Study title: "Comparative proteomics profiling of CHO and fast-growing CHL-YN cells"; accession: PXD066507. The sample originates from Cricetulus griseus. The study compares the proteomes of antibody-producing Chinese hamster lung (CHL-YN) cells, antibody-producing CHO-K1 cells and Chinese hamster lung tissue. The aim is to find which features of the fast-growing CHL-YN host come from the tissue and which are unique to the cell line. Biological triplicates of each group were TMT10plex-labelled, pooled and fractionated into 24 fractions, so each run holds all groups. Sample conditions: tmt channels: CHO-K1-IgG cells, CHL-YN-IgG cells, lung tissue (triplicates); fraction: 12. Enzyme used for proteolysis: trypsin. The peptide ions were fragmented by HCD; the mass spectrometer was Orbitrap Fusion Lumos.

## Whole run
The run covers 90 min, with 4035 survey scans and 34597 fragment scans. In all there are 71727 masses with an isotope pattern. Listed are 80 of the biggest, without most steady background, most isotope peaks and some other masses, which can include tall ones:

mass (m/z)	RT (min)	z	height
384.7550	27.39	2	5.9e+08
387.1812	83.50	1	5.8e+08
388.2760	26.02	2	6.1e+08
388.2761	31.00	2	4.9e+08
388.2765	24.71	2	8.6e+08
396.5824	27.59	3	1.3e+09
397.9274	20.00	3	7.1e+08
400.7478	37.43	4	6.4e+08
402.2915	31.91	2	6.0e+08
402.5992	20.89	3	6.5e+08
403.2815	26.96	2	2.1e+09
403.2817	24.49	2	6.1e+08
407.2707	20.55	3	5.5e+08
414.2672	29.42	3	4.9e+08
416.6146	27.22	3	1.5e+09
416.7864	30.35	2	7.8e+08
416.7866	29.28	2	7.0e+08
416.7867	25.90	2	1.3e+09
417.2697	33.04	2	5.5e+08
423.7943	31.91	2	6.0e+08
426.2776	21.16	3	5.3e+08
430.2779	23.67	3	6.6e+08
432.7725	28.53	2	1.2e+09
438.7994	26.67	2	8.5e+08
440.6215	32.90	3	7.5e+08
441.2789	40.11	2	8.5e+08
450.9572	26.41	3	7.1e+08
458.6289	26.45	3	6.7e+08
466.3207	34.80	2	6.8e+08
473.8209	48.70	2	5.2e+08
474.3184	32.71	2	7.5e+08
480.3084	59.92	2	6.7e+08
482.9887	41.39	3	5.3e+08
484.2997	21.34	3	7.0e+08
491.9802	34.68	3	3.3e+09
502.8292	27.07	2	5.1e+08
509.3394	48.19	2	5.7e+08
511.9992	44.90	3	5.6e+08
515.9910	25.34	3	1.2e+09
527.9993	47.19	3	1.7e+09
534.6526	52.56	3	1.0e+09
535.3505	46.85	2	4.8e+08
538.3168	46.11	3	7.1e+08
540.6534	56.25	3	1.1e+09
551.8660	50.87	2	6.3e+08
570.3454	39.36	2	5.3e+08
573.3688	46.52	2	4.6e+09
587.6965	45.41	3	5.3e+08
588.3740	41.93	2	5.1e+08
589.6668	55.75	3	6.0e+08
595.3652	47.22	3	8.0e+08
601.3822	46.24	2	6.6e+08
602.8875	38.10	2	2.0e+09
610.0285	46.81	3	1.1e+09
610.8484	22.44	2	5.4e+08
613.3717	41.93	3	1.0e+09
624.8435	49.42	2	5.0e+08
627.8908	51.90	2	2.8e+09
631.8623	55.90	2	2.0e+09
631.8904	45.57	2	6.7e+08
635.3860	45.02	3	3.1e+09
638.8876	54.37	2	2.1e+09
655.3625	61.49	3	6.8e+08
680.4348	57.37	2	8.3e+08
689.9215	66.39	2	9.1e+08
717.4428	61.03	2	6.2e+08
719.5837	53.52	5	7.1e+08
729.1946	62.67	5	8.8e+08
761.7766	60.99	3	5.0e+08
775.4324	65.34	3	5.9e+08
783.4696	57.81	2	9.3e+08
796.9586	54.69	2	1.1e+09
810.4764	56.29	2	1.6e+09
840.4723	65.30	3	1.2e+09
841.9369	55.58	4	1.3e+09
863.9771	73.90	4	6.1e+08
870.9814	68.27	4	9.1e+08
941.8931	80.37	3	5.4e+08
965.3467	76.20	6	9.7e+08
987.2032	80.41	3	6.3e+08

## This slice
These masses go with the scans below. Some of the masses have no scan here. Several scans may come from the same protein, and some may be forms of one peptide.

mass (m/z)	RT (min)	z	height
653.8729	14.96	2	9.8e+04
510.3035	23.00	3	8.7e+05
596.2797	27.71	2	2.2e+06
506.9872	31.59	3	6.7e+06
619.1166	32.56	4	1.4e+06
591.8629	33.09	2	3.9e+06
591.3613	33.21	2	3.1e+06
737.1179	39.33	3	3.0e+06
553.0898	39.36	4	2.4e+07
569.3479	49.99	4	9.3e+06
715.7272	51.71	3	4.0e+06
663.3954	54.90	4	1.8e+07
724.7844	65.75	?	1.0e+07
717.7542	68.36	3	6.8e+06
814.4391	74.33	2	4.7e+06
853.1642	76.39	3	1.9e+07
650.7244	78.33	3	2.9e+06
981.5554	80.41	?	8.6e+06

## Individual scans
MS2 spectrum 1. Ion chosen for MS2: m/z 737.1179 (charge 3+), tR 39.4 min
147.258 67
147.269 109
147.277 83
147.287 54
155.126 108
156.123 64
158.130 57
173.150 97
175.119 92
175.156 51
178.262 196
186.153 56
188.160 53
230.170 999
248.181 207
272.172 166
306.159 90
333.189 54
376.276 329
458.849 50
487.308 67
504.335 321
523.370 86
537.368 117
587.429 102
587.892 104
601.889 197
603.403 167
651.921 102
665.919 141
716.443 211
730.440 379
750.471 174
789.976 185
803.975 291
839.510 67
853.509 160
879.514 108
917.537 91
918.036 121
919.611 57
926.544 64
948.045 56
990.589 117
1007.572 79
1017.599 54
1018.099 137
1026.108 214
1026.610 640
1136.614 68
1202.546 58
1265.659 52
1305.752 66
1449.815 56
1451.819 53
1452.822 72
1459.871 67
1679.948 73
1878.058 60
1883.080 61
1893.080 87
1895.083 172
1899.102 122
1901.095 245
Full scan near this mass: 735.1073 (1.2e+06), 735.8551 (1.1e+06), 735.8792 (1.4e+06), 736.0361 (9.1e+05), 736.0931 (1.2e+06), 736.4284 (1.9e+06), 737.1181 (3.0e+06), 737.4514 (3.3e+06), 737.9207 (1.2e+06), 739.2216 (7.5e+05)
Sequences that fit:
- [TMT6plex]-K[TMT6plex]K[TMT6plex]EEQEFVQK[TMT6plex] (0.99)
Protein: non-specific serine/threonine protein kinase (Slk, G3IGI9)
Annotation:
| m/z | ion |
|---|---|
| 376.276 | y1 +K[TMT6plex] |
| 504.335 | y2 +Q |
| 603.403 | y3 +V |
| 750.471 | y4 +F |
| 879.514 | y5 +E |
| 1007.572 | y6 +Q |
| 1136.614 | y7 +E |
| 1265.659 | y8 +E |
| 587.429 | b1 +[TMT6plex]-K[TMT6plex] |
| 537.368 | b3^2+ +K[TMT6plex]E |
| 601.889 | b4^2+ +E |
| 665.919 | b5^2+ +Q |
| 1459.871 | b6 +E |
| 730.440 | b6^2+ |
| 803.975 | b7^2+ +F |
| 853.509 | b8^2+ +V |
| 917.537 | b9^2+ +Q |
| 487.308 | y2-NH3 |
| 230.170 | intact tag |
| 918.036 | b9^2+ M+1 |

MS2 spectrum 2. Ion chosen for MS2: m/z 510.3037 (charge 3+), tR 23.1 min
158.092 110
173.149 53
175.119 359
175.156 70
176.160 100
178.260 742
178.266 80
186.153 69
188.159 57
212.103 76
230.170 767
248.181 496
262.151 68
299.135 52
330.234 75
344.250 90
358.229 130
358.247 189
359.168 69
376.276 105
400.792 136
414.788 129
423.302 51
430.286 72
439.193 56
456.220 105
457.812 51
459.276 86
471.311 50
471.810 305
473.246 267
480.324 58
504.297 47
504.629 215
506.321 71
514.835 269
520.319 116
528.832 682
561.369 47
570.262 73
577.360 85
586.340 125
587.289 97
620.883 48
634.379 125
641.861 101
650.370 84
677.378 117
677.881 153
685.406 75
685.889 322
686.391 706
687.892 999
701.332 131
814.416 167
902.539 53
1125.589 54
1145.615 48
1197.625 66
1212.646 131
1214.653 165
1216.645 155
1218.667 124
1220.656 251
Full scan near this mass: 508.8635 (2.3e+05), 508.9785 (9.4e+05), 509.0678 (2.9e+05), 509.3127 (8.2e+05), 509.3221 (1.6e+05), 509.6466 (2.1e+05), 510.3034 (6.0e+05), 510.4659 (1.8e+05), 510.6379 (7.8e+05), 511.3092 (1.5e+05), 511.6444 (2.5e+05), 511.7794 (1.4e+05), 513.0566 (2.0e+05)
Sequences that fit:
- [TMT6plex]-QK[TMT6plex]LNNPNSR (0.99)
Protein: DNA ligase (Lig3, G3GTU1)
Annotation:
| m/z | ion |
|---|---|
| 175.119 | y1 +R |
| 262.151 | y2 +S |
| 473.246 | y4 +PN |
| 587.289 | y5 +N |
| 701.332 | y6 +N |
| 814.416 | y7 +L |
| 586.340 | y8^2+ +K[TMT6plex] |
| 358.229 | b1 +[TMT6plex]-Q |
| 358.247 | b2^2+ +K[TMT6plex] |
| 414.788 | b3^2+ +L |
| 471.810 | b4^2+ +N |
| 528.832 | b5^2+ +N |
| 577.360 | b6^2+ +P |
| 634.379 | b7^2+ +N |
| 158.092 | y1-NH3 |
| 359.168 | y3-NH3 |
| 456.220 | y4-NH3 |
| 570.262 | y5-NH3 |
| 520.319 | b5-NH3^2+ |
| 330.234 | a1 |
| 504.297 | prec-H2O^3+ |
| 504.629 | prec-NH3^3+ |
| 299.135 | PNS internal |
| 230.170 | intact tag |

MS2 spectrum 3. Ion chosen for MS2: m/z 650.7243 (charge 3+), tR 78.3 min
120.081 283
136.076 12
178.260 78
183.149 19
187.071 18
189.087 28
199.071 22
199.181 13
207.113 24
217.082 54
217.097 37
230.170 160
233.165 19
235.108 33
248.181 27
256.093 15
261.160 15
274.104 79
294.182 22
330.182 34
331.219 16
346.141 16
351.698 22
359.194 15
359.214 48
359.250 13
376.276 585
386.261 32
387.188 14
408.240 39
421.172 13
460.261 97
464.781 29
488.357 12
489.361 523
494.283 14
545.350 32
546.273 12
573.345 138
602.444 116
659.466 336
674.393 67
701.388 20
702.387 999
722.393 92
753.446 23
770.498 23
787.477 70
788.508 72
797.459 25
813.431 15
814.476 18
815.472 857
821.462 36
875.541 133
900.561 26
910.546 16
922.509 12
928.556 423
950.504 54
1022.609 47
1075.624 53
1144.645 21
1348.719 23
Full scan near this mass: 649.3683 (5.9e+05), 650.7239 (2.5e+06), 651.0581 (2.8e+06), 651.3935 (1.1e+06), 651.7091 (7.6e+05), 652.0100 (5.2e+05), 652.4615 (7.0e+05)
Sequences that fit:
- [TMT6plex]-ETIEILFSEGLIK[TMT6plex] (0.99)
Protein: Exosome RNA helicase MTR4 (Mtrex, A0A061ICN7)
Annotation:
| m/z | ion |
|---|---|
| 376.276 | y1 +K[TMT6plex] |
| 489.361 | y2 +I |
| 602.444 | y3 +L |
| 659.466 | y4 +G |
| 788.508 | y5 +E |
| 875.541 | y6 +S |
| 1022.609 | y7 +F |
| 359.214 | b1 +[TMT6plex]-E |
| 460.261 | b2 +T |
| 573.345 | b3 +I |
| 702.387 | b4 +E |
| 815.472 | b5 +I |
| 928.556 | b6 +L |
| 1075.624 | b7 +F |
| 1348.719 | b10 +SEG |
| 359.250 | y1-NH3 |
| 770.498 | y5-H2O |
| 787.477 | y12-H2O^2+ |
| 797.459 | b5-H2O |
| 910.546 | b6-H2O |
| 1144.645 | b8-H2O |
| 331.219 | a1 |
| 545.350 | a3 |
| 674.393 | a4 |
| 900.561 | a6 |
| 187.071 | EG internal |
| 189.087 | SE-CO internal |
| 199.071 | SE-H2O internal |
| 207.113 | FS-CO internal |
| 217.082 | SE internal |
| 217.097 | FS-H2O internal |
| 233.165 | LF-CO internal |
| 235.108 | FS internal |
| 256.093 | SEG-H2O internal |
| 261.160 | LF internal |
| 274.104 | SEG internal |
| 387.188 | SEGL internal |
| 421.172 | FSEG internal |
| 120.081 | Imm-F |
| 230.170 | intact tag |

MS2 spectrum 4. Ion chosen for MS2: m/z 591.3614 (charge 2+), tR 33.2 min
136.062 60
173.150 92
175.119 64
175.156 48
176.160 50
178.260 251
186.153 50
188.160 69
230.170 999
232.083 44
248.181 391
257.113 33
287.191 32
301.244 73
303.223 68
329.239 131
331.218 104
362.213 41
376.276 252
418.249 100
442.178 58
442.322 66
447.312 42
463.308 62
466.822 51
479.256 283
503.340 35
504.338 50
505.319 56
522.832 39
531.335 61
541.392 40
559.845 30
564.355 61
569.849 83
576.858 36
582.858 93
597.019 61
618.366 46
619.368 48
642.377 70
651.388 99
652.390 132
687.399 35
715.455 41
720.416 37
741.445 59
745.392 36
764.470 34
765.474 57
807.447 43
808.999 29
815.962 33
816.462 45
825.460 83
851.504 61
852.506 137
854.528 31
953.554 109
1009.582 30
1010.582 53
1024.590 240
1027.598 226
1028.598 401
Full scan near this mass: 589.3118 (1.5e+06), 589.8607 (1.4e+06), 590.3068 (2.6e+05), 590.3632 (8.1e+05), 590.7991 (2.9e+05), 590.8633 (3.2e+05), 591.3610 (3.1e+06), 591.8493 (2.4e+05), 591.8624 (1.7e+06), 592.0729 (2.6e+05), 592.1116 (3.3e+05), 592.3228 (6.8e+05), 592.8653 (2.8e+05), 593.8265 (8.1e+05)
Sequences that fit:
- [TMT6plex]-TSLSTSK[TMT6plex] (0.99)
Protein: DNA ligase (Lig3, G3GTU1)
Annotation:
| m/z | ion |
|---|---|
| 376.276 | y1 +K[TMT6plex] |
| 463.308 | y2 +S |
| 564.355 | y3 +T |
| 651.388 | y4 +S |
| 764.470 | y5 +L |
| 851.504 | y6 +S |
| 331.218 | b1 +[TMT6plex]-T |
| 418.249 | b2 +S |
| 531.335 | b3 +L |
| 618.366 | b4 +S |
| 303.223 | a1 |
| 503.340 | a3 |
| 230.170 | intact tag |

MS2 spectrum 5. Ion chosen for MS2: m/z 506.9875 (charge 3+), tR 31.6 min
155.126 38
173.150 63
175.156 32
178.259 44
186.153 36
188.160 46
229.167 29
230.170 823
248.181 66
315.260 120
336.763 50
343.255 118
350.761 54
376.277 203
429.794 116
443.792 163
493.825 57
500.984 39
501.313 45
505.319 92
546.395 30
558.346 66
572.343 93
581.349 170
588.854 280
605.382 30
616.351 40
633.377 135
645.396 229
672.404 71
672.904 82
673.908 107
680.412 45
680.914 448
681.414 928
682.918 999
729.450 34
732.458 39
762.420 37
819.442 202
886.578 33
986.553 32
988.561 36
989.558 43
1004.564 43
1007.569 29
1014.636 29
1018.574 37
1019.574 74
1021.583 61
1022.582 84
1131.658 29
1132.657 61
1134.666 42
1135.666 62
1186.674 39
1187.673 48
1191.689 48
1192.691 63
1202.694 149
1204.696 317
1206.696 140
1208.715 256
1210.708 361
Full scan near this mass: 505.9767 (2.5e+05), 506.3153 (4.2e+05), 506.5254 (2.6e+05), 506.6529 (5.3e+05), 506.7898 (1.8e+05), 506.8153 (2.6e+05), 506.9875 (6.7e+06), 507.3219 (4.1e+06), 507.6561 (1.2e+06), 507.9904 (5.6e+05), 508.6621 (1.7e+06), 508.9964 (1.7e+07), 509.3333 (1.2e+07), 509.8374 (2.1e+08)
Sequences that fit:
- [TMT6plex]-IK[TMT6plex]GEQEK[TMT6plex] (0.80)
- [TMT6plex]-LK[TMT6plex]GEQEK[TMT6plex] (0.15)
Protein: non-specific serine/threonine protein kinase (Slk, G3IGI9)
Annotation, assuming the first:
| m/z | ion |
|---|---|
| 376.277 | y1 +K[TMT6plex] |
| 505.319 | y2 +E |
| 633.377 | y3 +Q |
| 762.420 | y4 +E |
| 819.442 | y5 +G |
| 588.854 | y6^2+ +K[TMT6plex] |
| 343.255 | b1 +[TMT6plex]-I |
| 350.761 | b2^2+ +K[TMT6plex] |
| 886.578 | b4 +GE |
| 443.792 | b4^2+ |
| 1014.636 | b5 +Q |
| 572.343 | b6^2+ +E |
| 616.351 | y3-NH3 |
| 315.260 | a1 |
| 500.984 | prec-H2O^3+ |
| 501.313 | prec-NH3^3+ |
| 230.170 | intact tag |

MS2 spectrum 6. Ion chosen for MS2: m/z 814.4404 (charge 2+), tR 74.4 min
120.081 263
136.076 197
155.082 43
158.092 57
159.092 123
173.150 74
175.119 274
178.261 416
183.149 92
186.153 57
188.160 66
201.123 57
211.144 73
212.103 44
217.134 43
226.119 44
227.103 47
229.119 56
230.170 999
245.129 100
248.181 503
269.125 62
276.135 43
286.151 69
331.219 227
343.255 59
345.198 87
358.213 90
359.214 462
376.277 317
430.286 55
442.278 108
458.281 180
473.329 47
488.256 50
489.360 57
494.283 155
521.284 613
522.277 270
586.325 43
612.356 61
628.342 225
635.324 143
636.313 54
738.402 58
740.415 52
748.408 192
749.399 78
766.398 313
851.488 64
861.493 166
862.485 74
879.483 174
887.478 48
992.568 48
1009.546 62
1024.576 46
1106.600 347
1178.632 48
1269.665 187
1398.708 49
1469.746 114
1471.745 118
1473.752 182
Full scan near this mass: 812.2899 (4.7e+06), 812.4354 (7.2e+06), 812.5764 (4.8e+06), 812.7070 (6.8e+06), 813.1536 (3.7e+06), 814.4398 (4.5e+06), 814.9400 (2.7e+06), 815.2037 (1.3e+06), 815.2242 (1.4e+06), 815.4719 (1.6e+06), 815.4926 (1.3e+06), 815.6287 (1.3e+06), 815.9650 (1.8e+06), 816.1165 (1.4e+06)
Sequences that fit:
- [TMT6plex]-EYPFILDAFQR (0.99)
Protein: Exosome RNA helicase MTR4 (Mtrex, A0A061ICN7)
Annotation:
| m/z | ion |
|---|---|
| 175.119 | y1 +R |
| 521.284 | y4 +AFQ |
| 636.313 | y5 +D |
| 749.399 | y6 +L |
| 862.485 | y7 +I |
| 1009.546 | y8 +F |
| 1106.600 | y9 +P |
| 1269.665 | y10 +Y |
| 359.214 | b1 +[TMT6plex]-E |
| 522.277 | b2 +Y |
| 766.398 | b4 +PF |
| 879.483 | b5 +I |
| 992.568 | b6 +L |
| 1178.632 | b8 +DA |
| 158.092 | y1-NH3 |
| 286.151 | y2-NH3 |
| 331.219 | a1 |
| 494.283 | a2 |
| 738.402 | a4 |
| 851.488 | a5 |
| 201.123 | LD-CO internal |
| 217.134 | PF-CO internal |
| 229.119 | LD internal |
| 245.129 | PF internal |
| 276.135 | FQ internal |
| 358.213 | PFI internal |
| 586.325 | PFILD internal |
| 120.081 | Imm-F |
| 136.076 | Imm-Y |
| 230.170 | intact tag |

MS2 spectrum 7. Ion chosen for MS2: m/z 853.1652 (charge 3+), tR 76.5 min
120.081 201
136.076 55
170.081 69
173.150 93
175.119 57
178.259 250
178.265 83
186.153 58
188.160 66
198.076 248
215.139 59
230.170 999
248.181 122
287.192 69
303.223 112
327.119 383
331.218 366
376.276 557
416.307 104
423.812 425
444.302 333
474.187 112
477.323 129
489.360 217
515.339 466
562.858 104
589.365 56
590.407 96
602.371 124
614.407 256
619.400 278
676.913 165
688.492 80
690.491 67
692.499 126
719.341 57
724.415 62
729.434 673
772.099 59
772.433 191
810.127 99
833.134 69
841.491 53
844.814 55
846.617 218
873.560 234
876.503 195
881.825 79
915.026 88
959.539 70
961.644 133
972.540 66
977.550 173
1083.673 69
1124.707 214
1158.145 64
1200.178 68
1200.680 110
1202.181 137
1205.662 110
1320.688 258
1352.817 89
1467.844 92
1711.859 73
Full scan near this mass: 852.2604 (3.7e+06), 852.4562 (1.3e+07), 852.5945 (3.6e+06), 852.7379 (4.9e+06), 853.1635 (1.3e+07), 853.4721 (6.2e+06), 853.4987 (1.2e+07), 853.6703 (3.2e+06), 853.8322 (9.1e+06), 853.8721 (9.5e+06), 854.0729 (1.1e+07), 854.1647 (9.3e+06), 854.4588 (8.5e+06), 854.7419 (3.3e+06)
Sequences that fit:
- [TMT6plex]-TIAVDFTLDDIYDK[TMT6plex]IK[TMT6plex] (0.99)
Protein: Very-long-chain 3-oxoacyl-CoA reductase (Hsd17b12, G3HWX8)
Annotation:
| m/z | ion |
|---|---|
| 376.276 | y1 +K[TMT6plex] |
| 489.360 | y2 +I |
| 846.617 | y3 +K[TMT6plex] |
| 423.812 | y3^2+ |
| 961.644 | y4 +D |
| 1124.707 | y5 +Y |
| 562.858 | y5^2+ |
| 619.400 | y6^2+ +I |
| 1352.817 | y7 +D |
| 676.913 | y7^2+ |
| 1467.844 | y8 +D |
| 841.491 | y10^2+ +TL |
| 915.026 | y11^2+ +F |
| 972.540 | y12^2+ +D |
| 331.218 | b1 +[TMT6plex]-T |
| 444.302 | b2 +I |
| 515.339 | b3 +A |
| 614.407 | b4 +V |
| 729.434 | b5 +D |
| 876.503 | b6 +F |
| 977.550 | b7 +T |
| 1205.662 | b9 +LD |
| 1320.688 | b10 +D |
| 1711.859 | b13 +IYD |
| 959.539 | b7-H2O |
| 303.223 | a1 |
| 416.307 | a2 |
| 215.139 | TL internal |
| 120.081 | Imm-F |
| 136.076 | Imm-Y |
| 230.170 | intact tag |

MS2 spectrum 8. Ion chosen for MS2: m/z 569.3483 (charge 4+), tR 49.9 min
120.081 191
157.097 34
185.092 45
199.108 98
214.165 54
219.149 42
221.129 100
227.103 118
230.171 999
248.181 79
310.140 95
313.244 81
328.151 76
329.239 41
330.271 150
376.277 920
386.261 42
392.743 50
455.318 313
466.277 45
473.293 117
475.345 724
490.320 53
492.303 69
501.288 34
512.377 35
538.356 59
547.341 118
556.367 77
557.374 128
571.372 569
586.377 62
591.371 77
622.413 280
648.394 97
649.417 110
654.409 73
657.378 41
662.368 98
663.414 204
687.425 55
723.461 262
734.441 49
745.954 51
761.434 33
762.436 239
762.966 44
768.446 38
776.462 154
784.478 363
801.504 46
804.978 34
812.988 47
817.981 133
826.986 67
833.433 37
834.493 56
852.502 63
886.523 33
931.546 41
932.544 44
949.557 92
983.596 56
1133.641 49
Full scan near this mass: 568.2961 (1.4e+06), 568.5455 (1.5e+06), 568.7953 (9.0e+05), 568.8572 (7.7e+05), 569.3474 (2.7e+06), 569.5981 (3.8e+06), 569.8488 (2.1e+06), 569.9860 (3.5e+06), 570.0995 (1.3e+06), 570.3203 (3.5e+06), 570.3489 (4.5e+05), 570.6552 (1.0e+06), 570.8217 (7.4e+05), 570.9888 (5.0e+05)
Sequences that fit:
- K[TMT6plex]PTLDK[TMT6plex]PSPETFVK[TMT6plex] (0.65)
- [TMT6plex]-KPTLDK[TMT6plex]PSPETFVK[TMT6plex] (0.35)
Protein: Very-long-chain 3-oxoacyl-CoA reductase (Hsd17b12, G3HWX8)
Annotation, assuming the first:
| m/z | ion |
|---|---|
| 376.277 | y1 +K[TMT6plex] |
| 475.345 | y2 +V |
| 622.413 | y3 +F |
| 723.461 | y4 +T |
| 852.502 | y5 +E |
| 949.557 | y6 +P |
| 1133.641 | y8 +PS |
| 745.954 | y9^2+ +K[TMT6plex] |
| 455.318 | b2 +K[TMT6plex]P |
| 556.367 | b3 +T |
| 784.478 | b5 +LD |
| 392.743 | b5^2+ |
| 571.372 | b6^2+ +K[TMT6plex] |
| 663.414 | b8^2+ +PS |
| 776.462 | b10^2+ +PE |
| 826.986 | b11^2+ +T |
| 834.493 | y5-H2O |
| 931.546 | y6-H2O |
| 466.277 | y6-H2O^2+ |
| 538.356 | b3-H2O |
| 654.409 | b8-H2O^2+ |
| 817.981 | b11-H2O^2+ |
| 330.271 | a1 |
| 157.097 | PS-CO internal |
| 185.092 | PS internal |
| 199.108 | PT internal |
| 227.103 | PE internal |
| 310.140 | PET-H2O internal |
| 328.151 | PET internal |
| 473.293 | DK[TMT6plex] internal |
| 586.377 | LDK[TMT6plex] internal |
| 657.378 | DK[TMT6plex]PS internal |
| 687.425 | TLDK[TMT6plex] internal |
| 120.081 | Imm-F |
| 230.171 | intact tag |
| 932.544 | y6-H2O M+1 |

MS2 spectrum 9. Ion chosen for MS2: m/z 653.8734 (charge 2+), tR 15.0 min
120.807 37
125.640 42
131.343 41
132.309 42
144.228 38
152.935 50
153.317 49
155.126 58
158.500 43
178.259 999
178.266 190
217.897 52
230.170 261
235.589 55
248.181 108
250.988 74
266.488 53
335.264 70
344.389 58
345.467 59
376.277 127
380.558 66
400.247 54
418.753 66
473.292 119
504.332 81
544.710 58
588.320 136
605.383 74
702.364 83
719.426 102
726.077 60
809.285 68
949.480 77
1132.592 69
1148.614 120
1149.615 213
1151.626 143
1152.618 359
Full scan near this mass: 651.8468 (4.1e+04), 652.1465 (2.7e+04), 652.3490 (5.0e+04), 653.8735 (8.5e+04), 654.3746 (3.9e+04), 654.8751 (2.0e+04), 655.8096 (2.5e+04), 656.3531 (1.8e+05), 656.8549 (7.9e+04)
Sequences that fit:
- K[TMT6plex]DDNTQK[TMT6plex] (0.60)
- [TMT6plex]-KDDNTQK[TMT6plex] (0.30)
Protein: non-specific serine/threonine protein kinase (Slk, G3IGI9)
Annotation, assuming the first:
| m/z | ion |
|---|---|
| 376.277 | y1 +K[TMT6plex] |
| 504.332 | y2 +Q |
| 605.383 | y3 +T |
| 719.426 | y4 +N |
| 949.480 | y6 +DD |
| 473.292 | b2 +K[TMT6plex]D |
| 588.320 | b3 +D |
| 702.364 | b4 +N |
| 230.170 | intact tag |

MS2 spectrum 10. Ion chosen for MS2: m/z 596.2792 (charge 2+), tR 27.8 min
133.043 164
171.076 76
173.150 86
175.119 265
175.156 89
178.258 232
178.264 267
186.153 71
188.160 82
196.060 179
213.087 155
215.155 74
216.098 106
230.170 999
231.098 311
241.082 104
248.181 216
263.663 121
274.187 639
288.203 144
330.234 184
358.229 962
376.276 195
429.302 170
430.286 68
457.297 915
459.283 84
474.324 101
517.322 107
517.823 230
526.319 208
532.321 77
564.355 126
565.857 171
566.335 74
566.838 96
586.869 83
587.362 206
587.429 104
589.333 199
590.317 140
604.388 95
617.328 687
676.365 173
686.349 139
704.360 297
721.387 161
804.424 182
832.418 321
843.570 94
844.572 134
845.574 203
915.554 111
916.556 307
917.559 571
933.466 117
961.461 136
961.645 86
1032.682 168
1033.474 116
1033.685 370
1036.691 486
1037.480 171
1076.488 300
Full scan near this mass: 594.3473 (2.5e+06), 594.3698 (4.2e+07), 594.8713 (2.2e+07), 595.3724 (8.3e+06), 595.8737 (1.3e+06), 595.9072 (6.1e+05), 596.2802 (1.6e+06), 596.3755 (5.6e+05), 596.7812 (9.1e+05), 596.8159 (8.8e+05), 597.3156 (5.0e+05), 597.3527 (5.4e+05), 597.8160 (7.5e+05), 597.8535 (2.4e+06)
Sequences that fit:
- [TMT6plex]-QVC[Carbamidomethyl]SQEDP (0.99)
Protein: Ubiquitin-conjugating enzyme E2 C (Ube2c, A0A3L7HCU2)
Annotation:
| m/z | ion |
|---|---|
| 231.098 | y2 +DP |
| 358.229 | b1 +[TMT6plex]-Q |
| 457.297 | b2 +V |
| 617.328 | b3 +C[Carbamidomethyl] |
| 704.360 | b4 +S |
| 832.418 | b5 +Q |
| 961.461 | b6 +E |
| 1076.488 | b7 +D |
| 213.087 | y2-H2O |
| 686.349 | b4-H2O |
| 330.234 | a1 |
| 429.302 | a2 |
| 589.333 | a3 |
| 676.365 | a4 |
| 804.424 | a5 |
| 933.466 | a6 |
| 133.043 | Imm-C(cam) |
| 230.170 | intact tag |

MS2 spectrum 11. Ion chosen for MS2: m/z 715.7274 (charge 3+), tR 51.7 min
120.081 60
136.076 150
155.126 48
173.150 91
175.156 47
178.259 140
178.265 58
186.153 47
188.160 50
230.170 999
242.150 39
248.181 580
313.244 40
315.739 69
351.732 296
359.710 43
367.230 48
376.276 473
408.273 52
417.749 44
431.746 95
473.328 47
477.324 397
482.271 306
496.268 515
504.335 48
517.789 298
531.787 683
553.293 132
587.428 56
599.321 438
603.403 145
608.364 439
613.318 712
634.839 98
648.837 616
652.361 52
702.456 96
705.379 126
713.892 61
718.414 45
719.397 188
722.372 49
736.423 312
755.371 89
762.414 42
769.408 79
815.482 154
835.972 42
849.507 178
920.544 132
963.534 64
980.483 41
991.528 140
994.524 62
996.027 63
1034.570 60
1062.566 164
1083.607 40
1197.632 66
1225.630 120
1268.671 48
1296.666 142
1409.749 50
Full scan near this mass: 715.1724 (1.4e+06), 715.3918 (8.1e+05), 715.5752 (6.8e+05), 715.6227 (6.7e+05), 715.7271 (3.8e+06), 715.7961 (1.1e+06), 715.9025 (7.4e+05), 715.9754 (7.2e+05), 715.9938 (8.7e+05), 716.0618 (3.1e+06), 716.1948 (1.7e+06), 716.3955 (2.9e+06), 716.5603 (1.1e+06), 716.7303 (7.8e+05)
Sequences that fit:
- [TMT6plex]-K[TMT6plex]DC[Carbamidomethyl]EAYALQMTK[TMT6plex] (0.99)
Protein: Exosome RNA helicase MTR4 (Mtrex, A0A061ICN7)
Annotation:
| m/z | ion |
|---|---|
| 376.276 | y1 +K[TMT6plex] |
| 477.324 | y2 +T |
| 608.364 | y3 +M |
| 736.423 | y4 +Q |
| 849.507 | y5 +L |
| 920.544 | y6 +A |
| 1083.607 | y7 +Y |
| 587.428 | b1 +[TMT6plex]-K[TMT6plex] |
| 702.456 | b2 +D |
| 351.732 | b2^2+ |
| 431.746 | b3^2+ +C[Carbamidomethyl] |
| 991.528 | b4 +E |
| 496.268 | b4^2+ |
| 1062.566 | b5 +A |
| 531.787 | b5^2+ |
| 1225.630 | b6 +Y |
| 613.318 | b6^2+ |
| 1296.666 | b7 +A |
| 648.837 | b7^2+ |
| 1409.749 | b8 +L |
| 705.379 | b8^2+ |
| 769.408 | b9^2+ +Q |
| 718.414 | y4-H2O |
| 719.397 | y4-NH3 |
| 359.710 | y4-H2O^2+ |
| 963.534 | a4 |
| 1034.570 | a5 |
| 1197.632 | a6 |
| 1268.671 | a7 |
| 242.150 | LQ internal |
| 136.076 | Imm-Y |
| 230.170 | intact tag |

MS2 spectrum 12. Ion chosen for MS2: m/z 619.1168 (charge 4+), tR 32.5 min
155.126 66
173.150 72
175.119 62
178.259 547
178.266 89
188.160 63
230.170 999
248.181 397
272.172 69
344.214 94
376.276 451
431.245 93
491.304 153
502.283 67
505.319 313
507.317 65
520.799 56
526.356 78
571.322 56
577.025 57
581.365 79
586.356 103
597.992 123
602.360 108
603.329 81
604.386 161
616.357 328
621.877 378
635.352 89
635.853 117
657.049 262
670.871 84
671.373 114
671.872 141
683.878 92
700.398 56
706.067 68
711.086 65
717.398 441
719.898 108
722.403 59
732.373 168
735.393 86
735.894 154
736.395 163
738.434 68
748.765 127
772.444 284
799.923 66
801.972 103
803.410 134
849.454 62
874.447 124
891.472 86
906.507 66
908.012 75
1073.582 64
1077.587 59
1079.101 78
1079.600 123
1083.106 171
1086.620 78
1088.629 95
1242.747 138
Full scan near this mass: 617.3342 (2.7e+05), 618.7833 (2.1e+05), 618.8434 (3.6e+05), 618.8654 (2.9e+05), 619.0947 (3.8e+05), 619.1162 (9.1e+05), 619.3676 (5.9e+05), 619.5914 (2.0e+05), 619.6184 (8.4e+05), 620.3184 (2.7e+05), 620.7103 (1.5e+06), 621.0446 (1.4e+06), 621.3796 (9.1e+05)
Sequences that fit:
- [TMT6plex]-NSATEAAK[TMT6plex]PAK[TMT6plex]PDEK[TMT6plex] (0.99)
Protein: Exosome RNA helicase MTR4 (Mtrex, A0A061ICN7)
Annotation:
| m/z | ion |
|---|---|
| 376.276 | y1 +K[TMT6plex] |
| 505.319 | y2 +E |
| 717.398 | y4 +PD |
| 1242.747 | y7 +PAK[TMT6plex] |
| 621.877 | y7^2+ |
| 581.365 | y10^3+ +AAK[TMT6plex] |
| 344.214 | b1 +[TMT6plex]-N |
| 431.245 | b2 +S |
| 502.283 | b3 +A |
| 603.329 | b4 +T |
| 732.373 | b5 +E |
| 803.410 | b6 +A |
| 874.447 | b7 +A |
| 616.357 | b8^2+ +K[TMT6plex] |
| 700.398 | b10^2+ +PA |
| 586.356 | b11^3+ +K[TMT6plex] |
| 657.049 | b13^3+ +PD |
| 526.356 | AK[TMT6plex]P internal |
| 738.434 | PAK[TMT6plex]PD internal |
| 230.170 | intact tag |

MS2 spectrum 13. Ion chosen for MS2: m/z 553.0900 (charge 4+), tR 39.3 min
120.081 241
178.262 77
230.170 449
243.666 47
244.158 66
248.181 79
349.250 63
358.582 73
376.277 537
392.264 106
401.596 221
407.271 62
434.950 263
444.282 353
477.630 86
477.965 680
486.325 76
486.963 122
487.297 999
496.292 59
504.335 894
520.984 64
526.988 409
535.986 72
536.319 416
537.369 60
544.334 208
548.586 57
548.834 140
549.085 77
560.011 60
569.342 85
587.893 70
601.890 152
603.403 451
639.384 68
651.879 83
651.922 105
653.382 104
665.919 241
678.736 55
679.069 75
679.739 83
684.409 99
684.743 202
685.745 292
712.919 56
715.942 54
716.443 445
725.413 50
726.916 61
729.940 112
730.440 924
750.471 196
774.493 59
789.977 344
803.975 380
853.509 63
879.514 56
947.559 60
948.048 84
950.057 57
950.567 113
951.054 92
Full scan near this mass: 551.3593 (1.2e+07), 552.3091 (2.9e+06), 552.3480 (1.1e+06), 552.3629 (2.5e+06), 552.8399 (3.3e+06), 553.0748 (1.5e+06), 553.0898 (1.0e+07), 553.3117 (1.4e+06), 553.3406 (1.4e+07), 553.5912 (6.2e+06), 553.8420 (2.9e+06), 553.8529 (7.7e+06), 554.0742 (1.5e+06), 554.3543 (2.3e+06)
The same neutral mass as scan 1, in a different charge state and at about the same time. Recurring here: scan 1's b6^2+, b7^2+, b8^2+, y1, y2, y3, y4 and y5.
Sequences that fit:
- [TMT6plex]-K[TMT6plex]K[TMT6plex]EEQEFVQK[TMT6plex] (0.99)
Protein: non-specific serine/threonine protein kinase (Slk, G3IGI9)
Annotation:
| m/z | ion |
|---|---|
| 376.277 | y1 +K[TMT6plex] |
| 504.335 | y2 +Q |
| 603.403 | y3 +V |
| 750.471 | y4 +F |
| 879.514 | y5 +E |
| 537.369 | b3^2+ +[TMT6plex]-K[TMT6plex]K[TMT6plex]E |
| 358.582 | b3^3+ |
| 601.890 | b4^2+ +E |
| 401.596 | b4^3+ |
| 665.919 | b5^2+ +Q |
| 444.282 | b5^3+ |
| 730.440 | b6^2+ +E |
| 487.297 | b6^3+ |
| 803.975 | b7^2+ +F |
| 536.319 | b7^3+ |
| 853.509 | b8^2+ +V |
| 569.342 | b8^3+ |
| 486.325 | y2-H2O |
| 244.158 | y2-NH3^2+ |
| 548.586 | prec-H2O^4+ |
| 548.834 | prec-NH3^4+ |
| 120.081 | Imm-F |
| 230.170 | intact tag |
| 549.085 | prec-NH3^4+ M+1 |

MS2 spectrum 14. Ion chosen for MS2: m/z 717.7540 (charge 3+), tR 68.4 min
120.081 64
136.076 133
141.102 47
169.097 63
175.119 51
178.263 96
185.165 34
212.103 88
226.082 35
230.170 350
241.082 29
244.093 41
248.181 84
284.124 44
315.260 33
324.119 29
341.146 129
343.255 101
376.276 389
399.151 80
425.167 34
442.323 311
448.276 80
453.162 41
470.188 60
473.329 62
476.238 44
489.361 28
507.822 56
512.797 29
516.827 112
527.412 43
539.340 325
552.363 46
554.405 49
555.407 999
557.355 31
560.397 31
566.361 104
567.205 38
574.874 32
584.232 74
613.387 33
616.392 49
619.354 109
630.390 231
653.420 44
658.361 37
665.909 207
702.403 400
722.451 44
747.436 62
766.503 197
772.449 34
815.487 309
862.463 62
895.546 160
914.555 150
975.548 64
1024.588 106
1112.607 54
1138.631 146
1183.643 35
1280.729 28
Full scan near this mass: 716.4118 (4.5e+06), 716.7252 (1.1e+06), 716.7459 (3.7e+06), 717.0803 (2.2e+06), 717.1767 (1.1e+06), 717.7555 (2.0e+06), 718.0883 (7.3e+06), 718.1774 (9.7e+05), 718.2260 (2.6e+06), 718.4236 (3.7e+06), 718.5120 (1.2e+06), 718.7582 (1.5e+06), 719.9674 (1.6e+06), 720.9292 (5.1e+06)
Sequences that fit:
- [TMT6plex]-IVIPNEENVVIYYK[TMT6plex] (0.99)
Protein: Exosome RNA helicase MTR4 (Mtrex, A0A061ICN7)
Annotation:
| m/z | ion |
|---|---|
| 376.276 | y1 +K[TMT6plex] |
| 539.340 | y2 +Y |
| 702.403 | y3 +Y |
| 815.487 | y4 +I |
| 914.555 | y5 +V |
| 343.255 | b1 +[TMT6plex]-I |
| 442.323 | b2 +V |
| 555.407 | b3 +I |
| 766.503 | b5 +PN |
| 895.546 | b6 +E |
| 1024.588 | b7 +E |
| 1138.631 | b8 +N |
| 315.260 | a1 |
| 527.412 | a3 |
| 212.103 | PN internal |
| 226.082 | NE-H2O internal |
| 244.093 | NE internal |
| 341.146 | PNE internal |
| 470.188 | PNEE internal |
| 584.232 | PNEEN internal |
| 136.076 | Imm-Y |
| 230.170 | intact tag |
Probably mixed in: [TMT6plex]-K[TMT6plex]GSITSVQAIYVPADDLTDPAPATTFAHLDATTVLSR (6+, m/z 717.72): y1 175.119, y7 747.436, y8 862.463, y9 975.548, y10 1112.607, y11 1183.643

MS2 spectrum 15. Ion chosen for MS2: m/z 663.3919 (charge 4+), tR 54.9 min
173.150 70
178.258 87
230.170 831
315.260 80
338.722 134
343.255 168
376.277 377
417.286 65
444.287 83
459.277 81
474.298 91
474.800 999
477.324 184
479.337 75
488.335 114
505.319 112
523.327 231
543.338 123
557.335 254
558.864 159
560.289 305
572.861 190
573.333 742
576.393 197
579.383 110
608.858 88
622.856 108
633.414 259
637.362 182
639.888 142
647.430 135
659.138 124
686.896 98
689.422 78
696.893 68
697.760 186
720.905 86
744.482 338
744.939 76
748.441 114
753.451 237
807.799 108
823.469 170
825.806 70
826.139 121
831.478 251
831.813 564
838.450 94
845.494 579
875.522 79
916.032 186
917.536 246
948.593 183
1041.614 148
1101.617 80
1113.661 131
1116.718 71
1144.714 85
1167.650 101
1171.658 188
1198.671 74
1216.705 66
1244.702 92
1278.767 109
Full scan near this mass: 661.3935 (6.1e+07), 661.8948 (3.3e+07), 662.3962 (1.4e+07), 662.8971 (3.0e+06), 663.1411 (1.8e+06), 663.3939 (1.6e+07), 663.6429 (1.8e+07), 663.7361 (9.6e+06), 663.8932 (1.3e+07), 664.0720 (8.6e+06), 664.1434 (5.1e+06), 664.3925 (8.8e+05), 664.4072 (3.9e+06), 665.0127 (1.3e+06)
Sequences that fit:
- [TMT6plex]-SQDK[TMT6plex]LDQVSSEIK[TMT6plex]EK[TMT6plex] (0.99)
Protein: Very-long-chain 3-oxoacyl-CoA reductase (Hsd17b12, G3HWX8)
Annotation:
| m/z | ion |
|---|---|
| 376.277 | y1 +K[TMT6plex] |
| 505.319 | y2 +E |
| 488.335 | y4^2+ +IK[TMT6plex] |
| 1278.767 | y7 +SSE |
| 639.888 | y7^2+ |
| 689.422 | y8^2+ +V |
| 753.451 | y9^2+ +Q |
| 697.760 | y12^3+ +K[TMT6plex]LD |
| 560.289 | b3 +[TMT6plex]-SQD |
| 459.277 | b4^2+ +K[TMT6plex] |
| 573.333 | b6^2+ +LD |
| 637.362 | b7^2+ +Q |
| 686.896 | b8^2+ +V |
| 838.450 | b11^2+ +SSE |
| 744.939 | y9-NH3^2+ |
| 659.138 | prec-NH3^4+ |
| 230.170 | intact tag |

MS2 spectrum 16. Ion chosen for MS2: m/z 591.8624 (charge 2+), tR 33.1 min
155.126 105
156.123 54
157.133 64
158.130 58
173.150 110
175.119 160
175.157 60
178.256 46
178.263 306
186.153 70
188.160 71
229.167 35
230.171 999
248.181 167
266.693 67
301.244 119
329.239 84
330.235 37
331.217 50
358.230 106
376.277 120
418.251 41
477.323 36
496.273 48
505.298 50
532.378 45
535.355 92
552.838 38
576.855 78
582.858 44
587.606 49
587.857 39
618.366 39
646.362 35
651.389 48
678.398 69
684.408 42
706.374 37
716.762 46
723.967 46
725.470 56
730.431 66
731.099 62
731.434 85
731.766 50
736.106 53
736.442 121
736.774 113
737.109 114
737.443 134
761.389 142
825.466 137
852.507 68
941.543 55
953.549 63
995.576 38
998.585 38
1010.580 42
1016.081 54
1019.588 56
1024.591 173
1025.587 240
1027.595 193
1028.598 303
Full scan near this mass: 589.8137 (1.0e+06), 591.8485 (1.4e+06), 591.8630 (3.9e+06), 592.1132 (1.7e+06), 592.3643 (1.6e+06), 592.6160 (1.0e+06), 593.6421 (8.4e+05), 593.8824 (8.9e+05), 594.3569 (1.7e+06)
Sequences that fit:
- [TMT6plex]-TSLSTSK[TMT6plex] picked at isotope +1 (0.40)
- [TMT6plex]-TLSSSTK[TMT6plex] picked at isotope +1 (0.35)
Protein: DNA ligase (Lig3, G3GTU1), if the peptide is right
Annotation, assuming the first:
| m/z | ion |
|---|---|
| 376.277 | y1 +K[TMT6plex] |
| 651.389 | y4 +STS |
| 331.217 | b1 +[TMT6plex]-T |
| 418.251 | b2 +S |
| 618.366 | b4 +LS |
| 230.171 | intact tag |

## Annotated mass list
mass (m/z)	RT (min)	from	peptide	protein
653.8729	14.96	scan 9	K[TMT6plex]DDNTQK[TMT6plex] (site uncertain)	Slk
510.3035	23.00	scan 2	[TMT6plex]-QK[TMT6plex]LNNPNSR	Lig3
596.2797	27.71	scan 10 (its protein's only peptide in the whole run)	[TMT6plex]-QVC[Carbamidomethyl]SQEDP	Ube2c (rests on one peptide)
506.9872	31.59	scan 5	[TMT6plex]-IK[TMT6plex]GEQEK[TMT6plex] (I or L uncertain)	Slk
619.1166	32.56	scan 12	[TMT6plex]-NSATEAAK[TMT6plex]PAK[TMT6plex]PDEK[TMT6plex]	Mtrex
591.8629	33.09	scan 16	[TMT6plex]-TSLSTSK[TMT6plex] picked at isotope +1 (only a guess)	Lig3, if the peptide is right
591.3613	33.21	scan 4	[TMT6plex]-TSLSTSK[TMT6plex]	Lig3
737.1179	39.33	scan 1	[TMT6plex]-K[TMT6plex]K[TMT6plex]EEQEFVQK[TMT6plex]	Slk
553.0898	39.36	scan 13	[TMT6plex]-K[TMT6plex]K[TMT6plex]EEQEFVQK[TMT6plex]	Slk
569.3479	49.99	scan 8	K[TMT6plex]PTLDK[TMT6plex]PSPETFVK[TMT6plex] (site uncertain)	Hsd17b12
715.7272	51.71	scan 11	[TMT6plex]-K[TMT6plex]DC[Carbamidomethyl]EAYALQMTK[TMT6plex]	Mtrex
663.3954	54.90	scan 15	[TMT6plex]-SQDK[TMT6plex]LDQVSSEIK[TMT6plex]EK[TMT6plex]	Hsd17b12
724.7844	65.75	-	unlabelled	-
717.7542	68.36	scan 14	[TMT6plex]-IVIPNEENVVIYYK[TMT6plex]	Mtrex
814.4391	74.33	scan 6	[TMT6plex]-EYPFILDAFQR	Mtrex
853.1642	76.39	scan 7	[TMT6plex]-TIAVDFTLDDIYDK[TMT6plex]IK[TMT6plex]	Hsd17b12
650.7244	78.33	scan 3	[TMT6plex]-ETIEILFSEGLIK[TMT6plex]	Mtrex
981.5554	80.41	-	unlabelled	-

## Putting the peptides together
- Scans 1, 5, 9 and 13: 3 peptides of non-specific serine/threonine protein kinase (Slk, G3IGI9). These scans cover residues 531-537, 910-916 and 929-938 of its 1207 residues.
- Scans 2 and 4: 2 peptides of DNA ligase (Lig3, G3GTU1). These scans cover residues 249-255 and 887-895 of its 1014 residues. Scan 16 may belong here too.
- Scans 3, 6, 11, 12 and 14: 5 peptides of Exosome RNA helicase MTR4 (Mtrex, A0A061ICN7). These scans cover residues 134-144, 396-407, 464-476, 614-627 and 708-722 of its 1041 residues.
- Scans 7, 8 and 15: 3 peptides of Very-long-chain 3-oxoacyl-CoA reductase (Hsd17b12, G3HWX8). These scans cover residues 83-97, 104-119 and 244-257 of its 312 residues.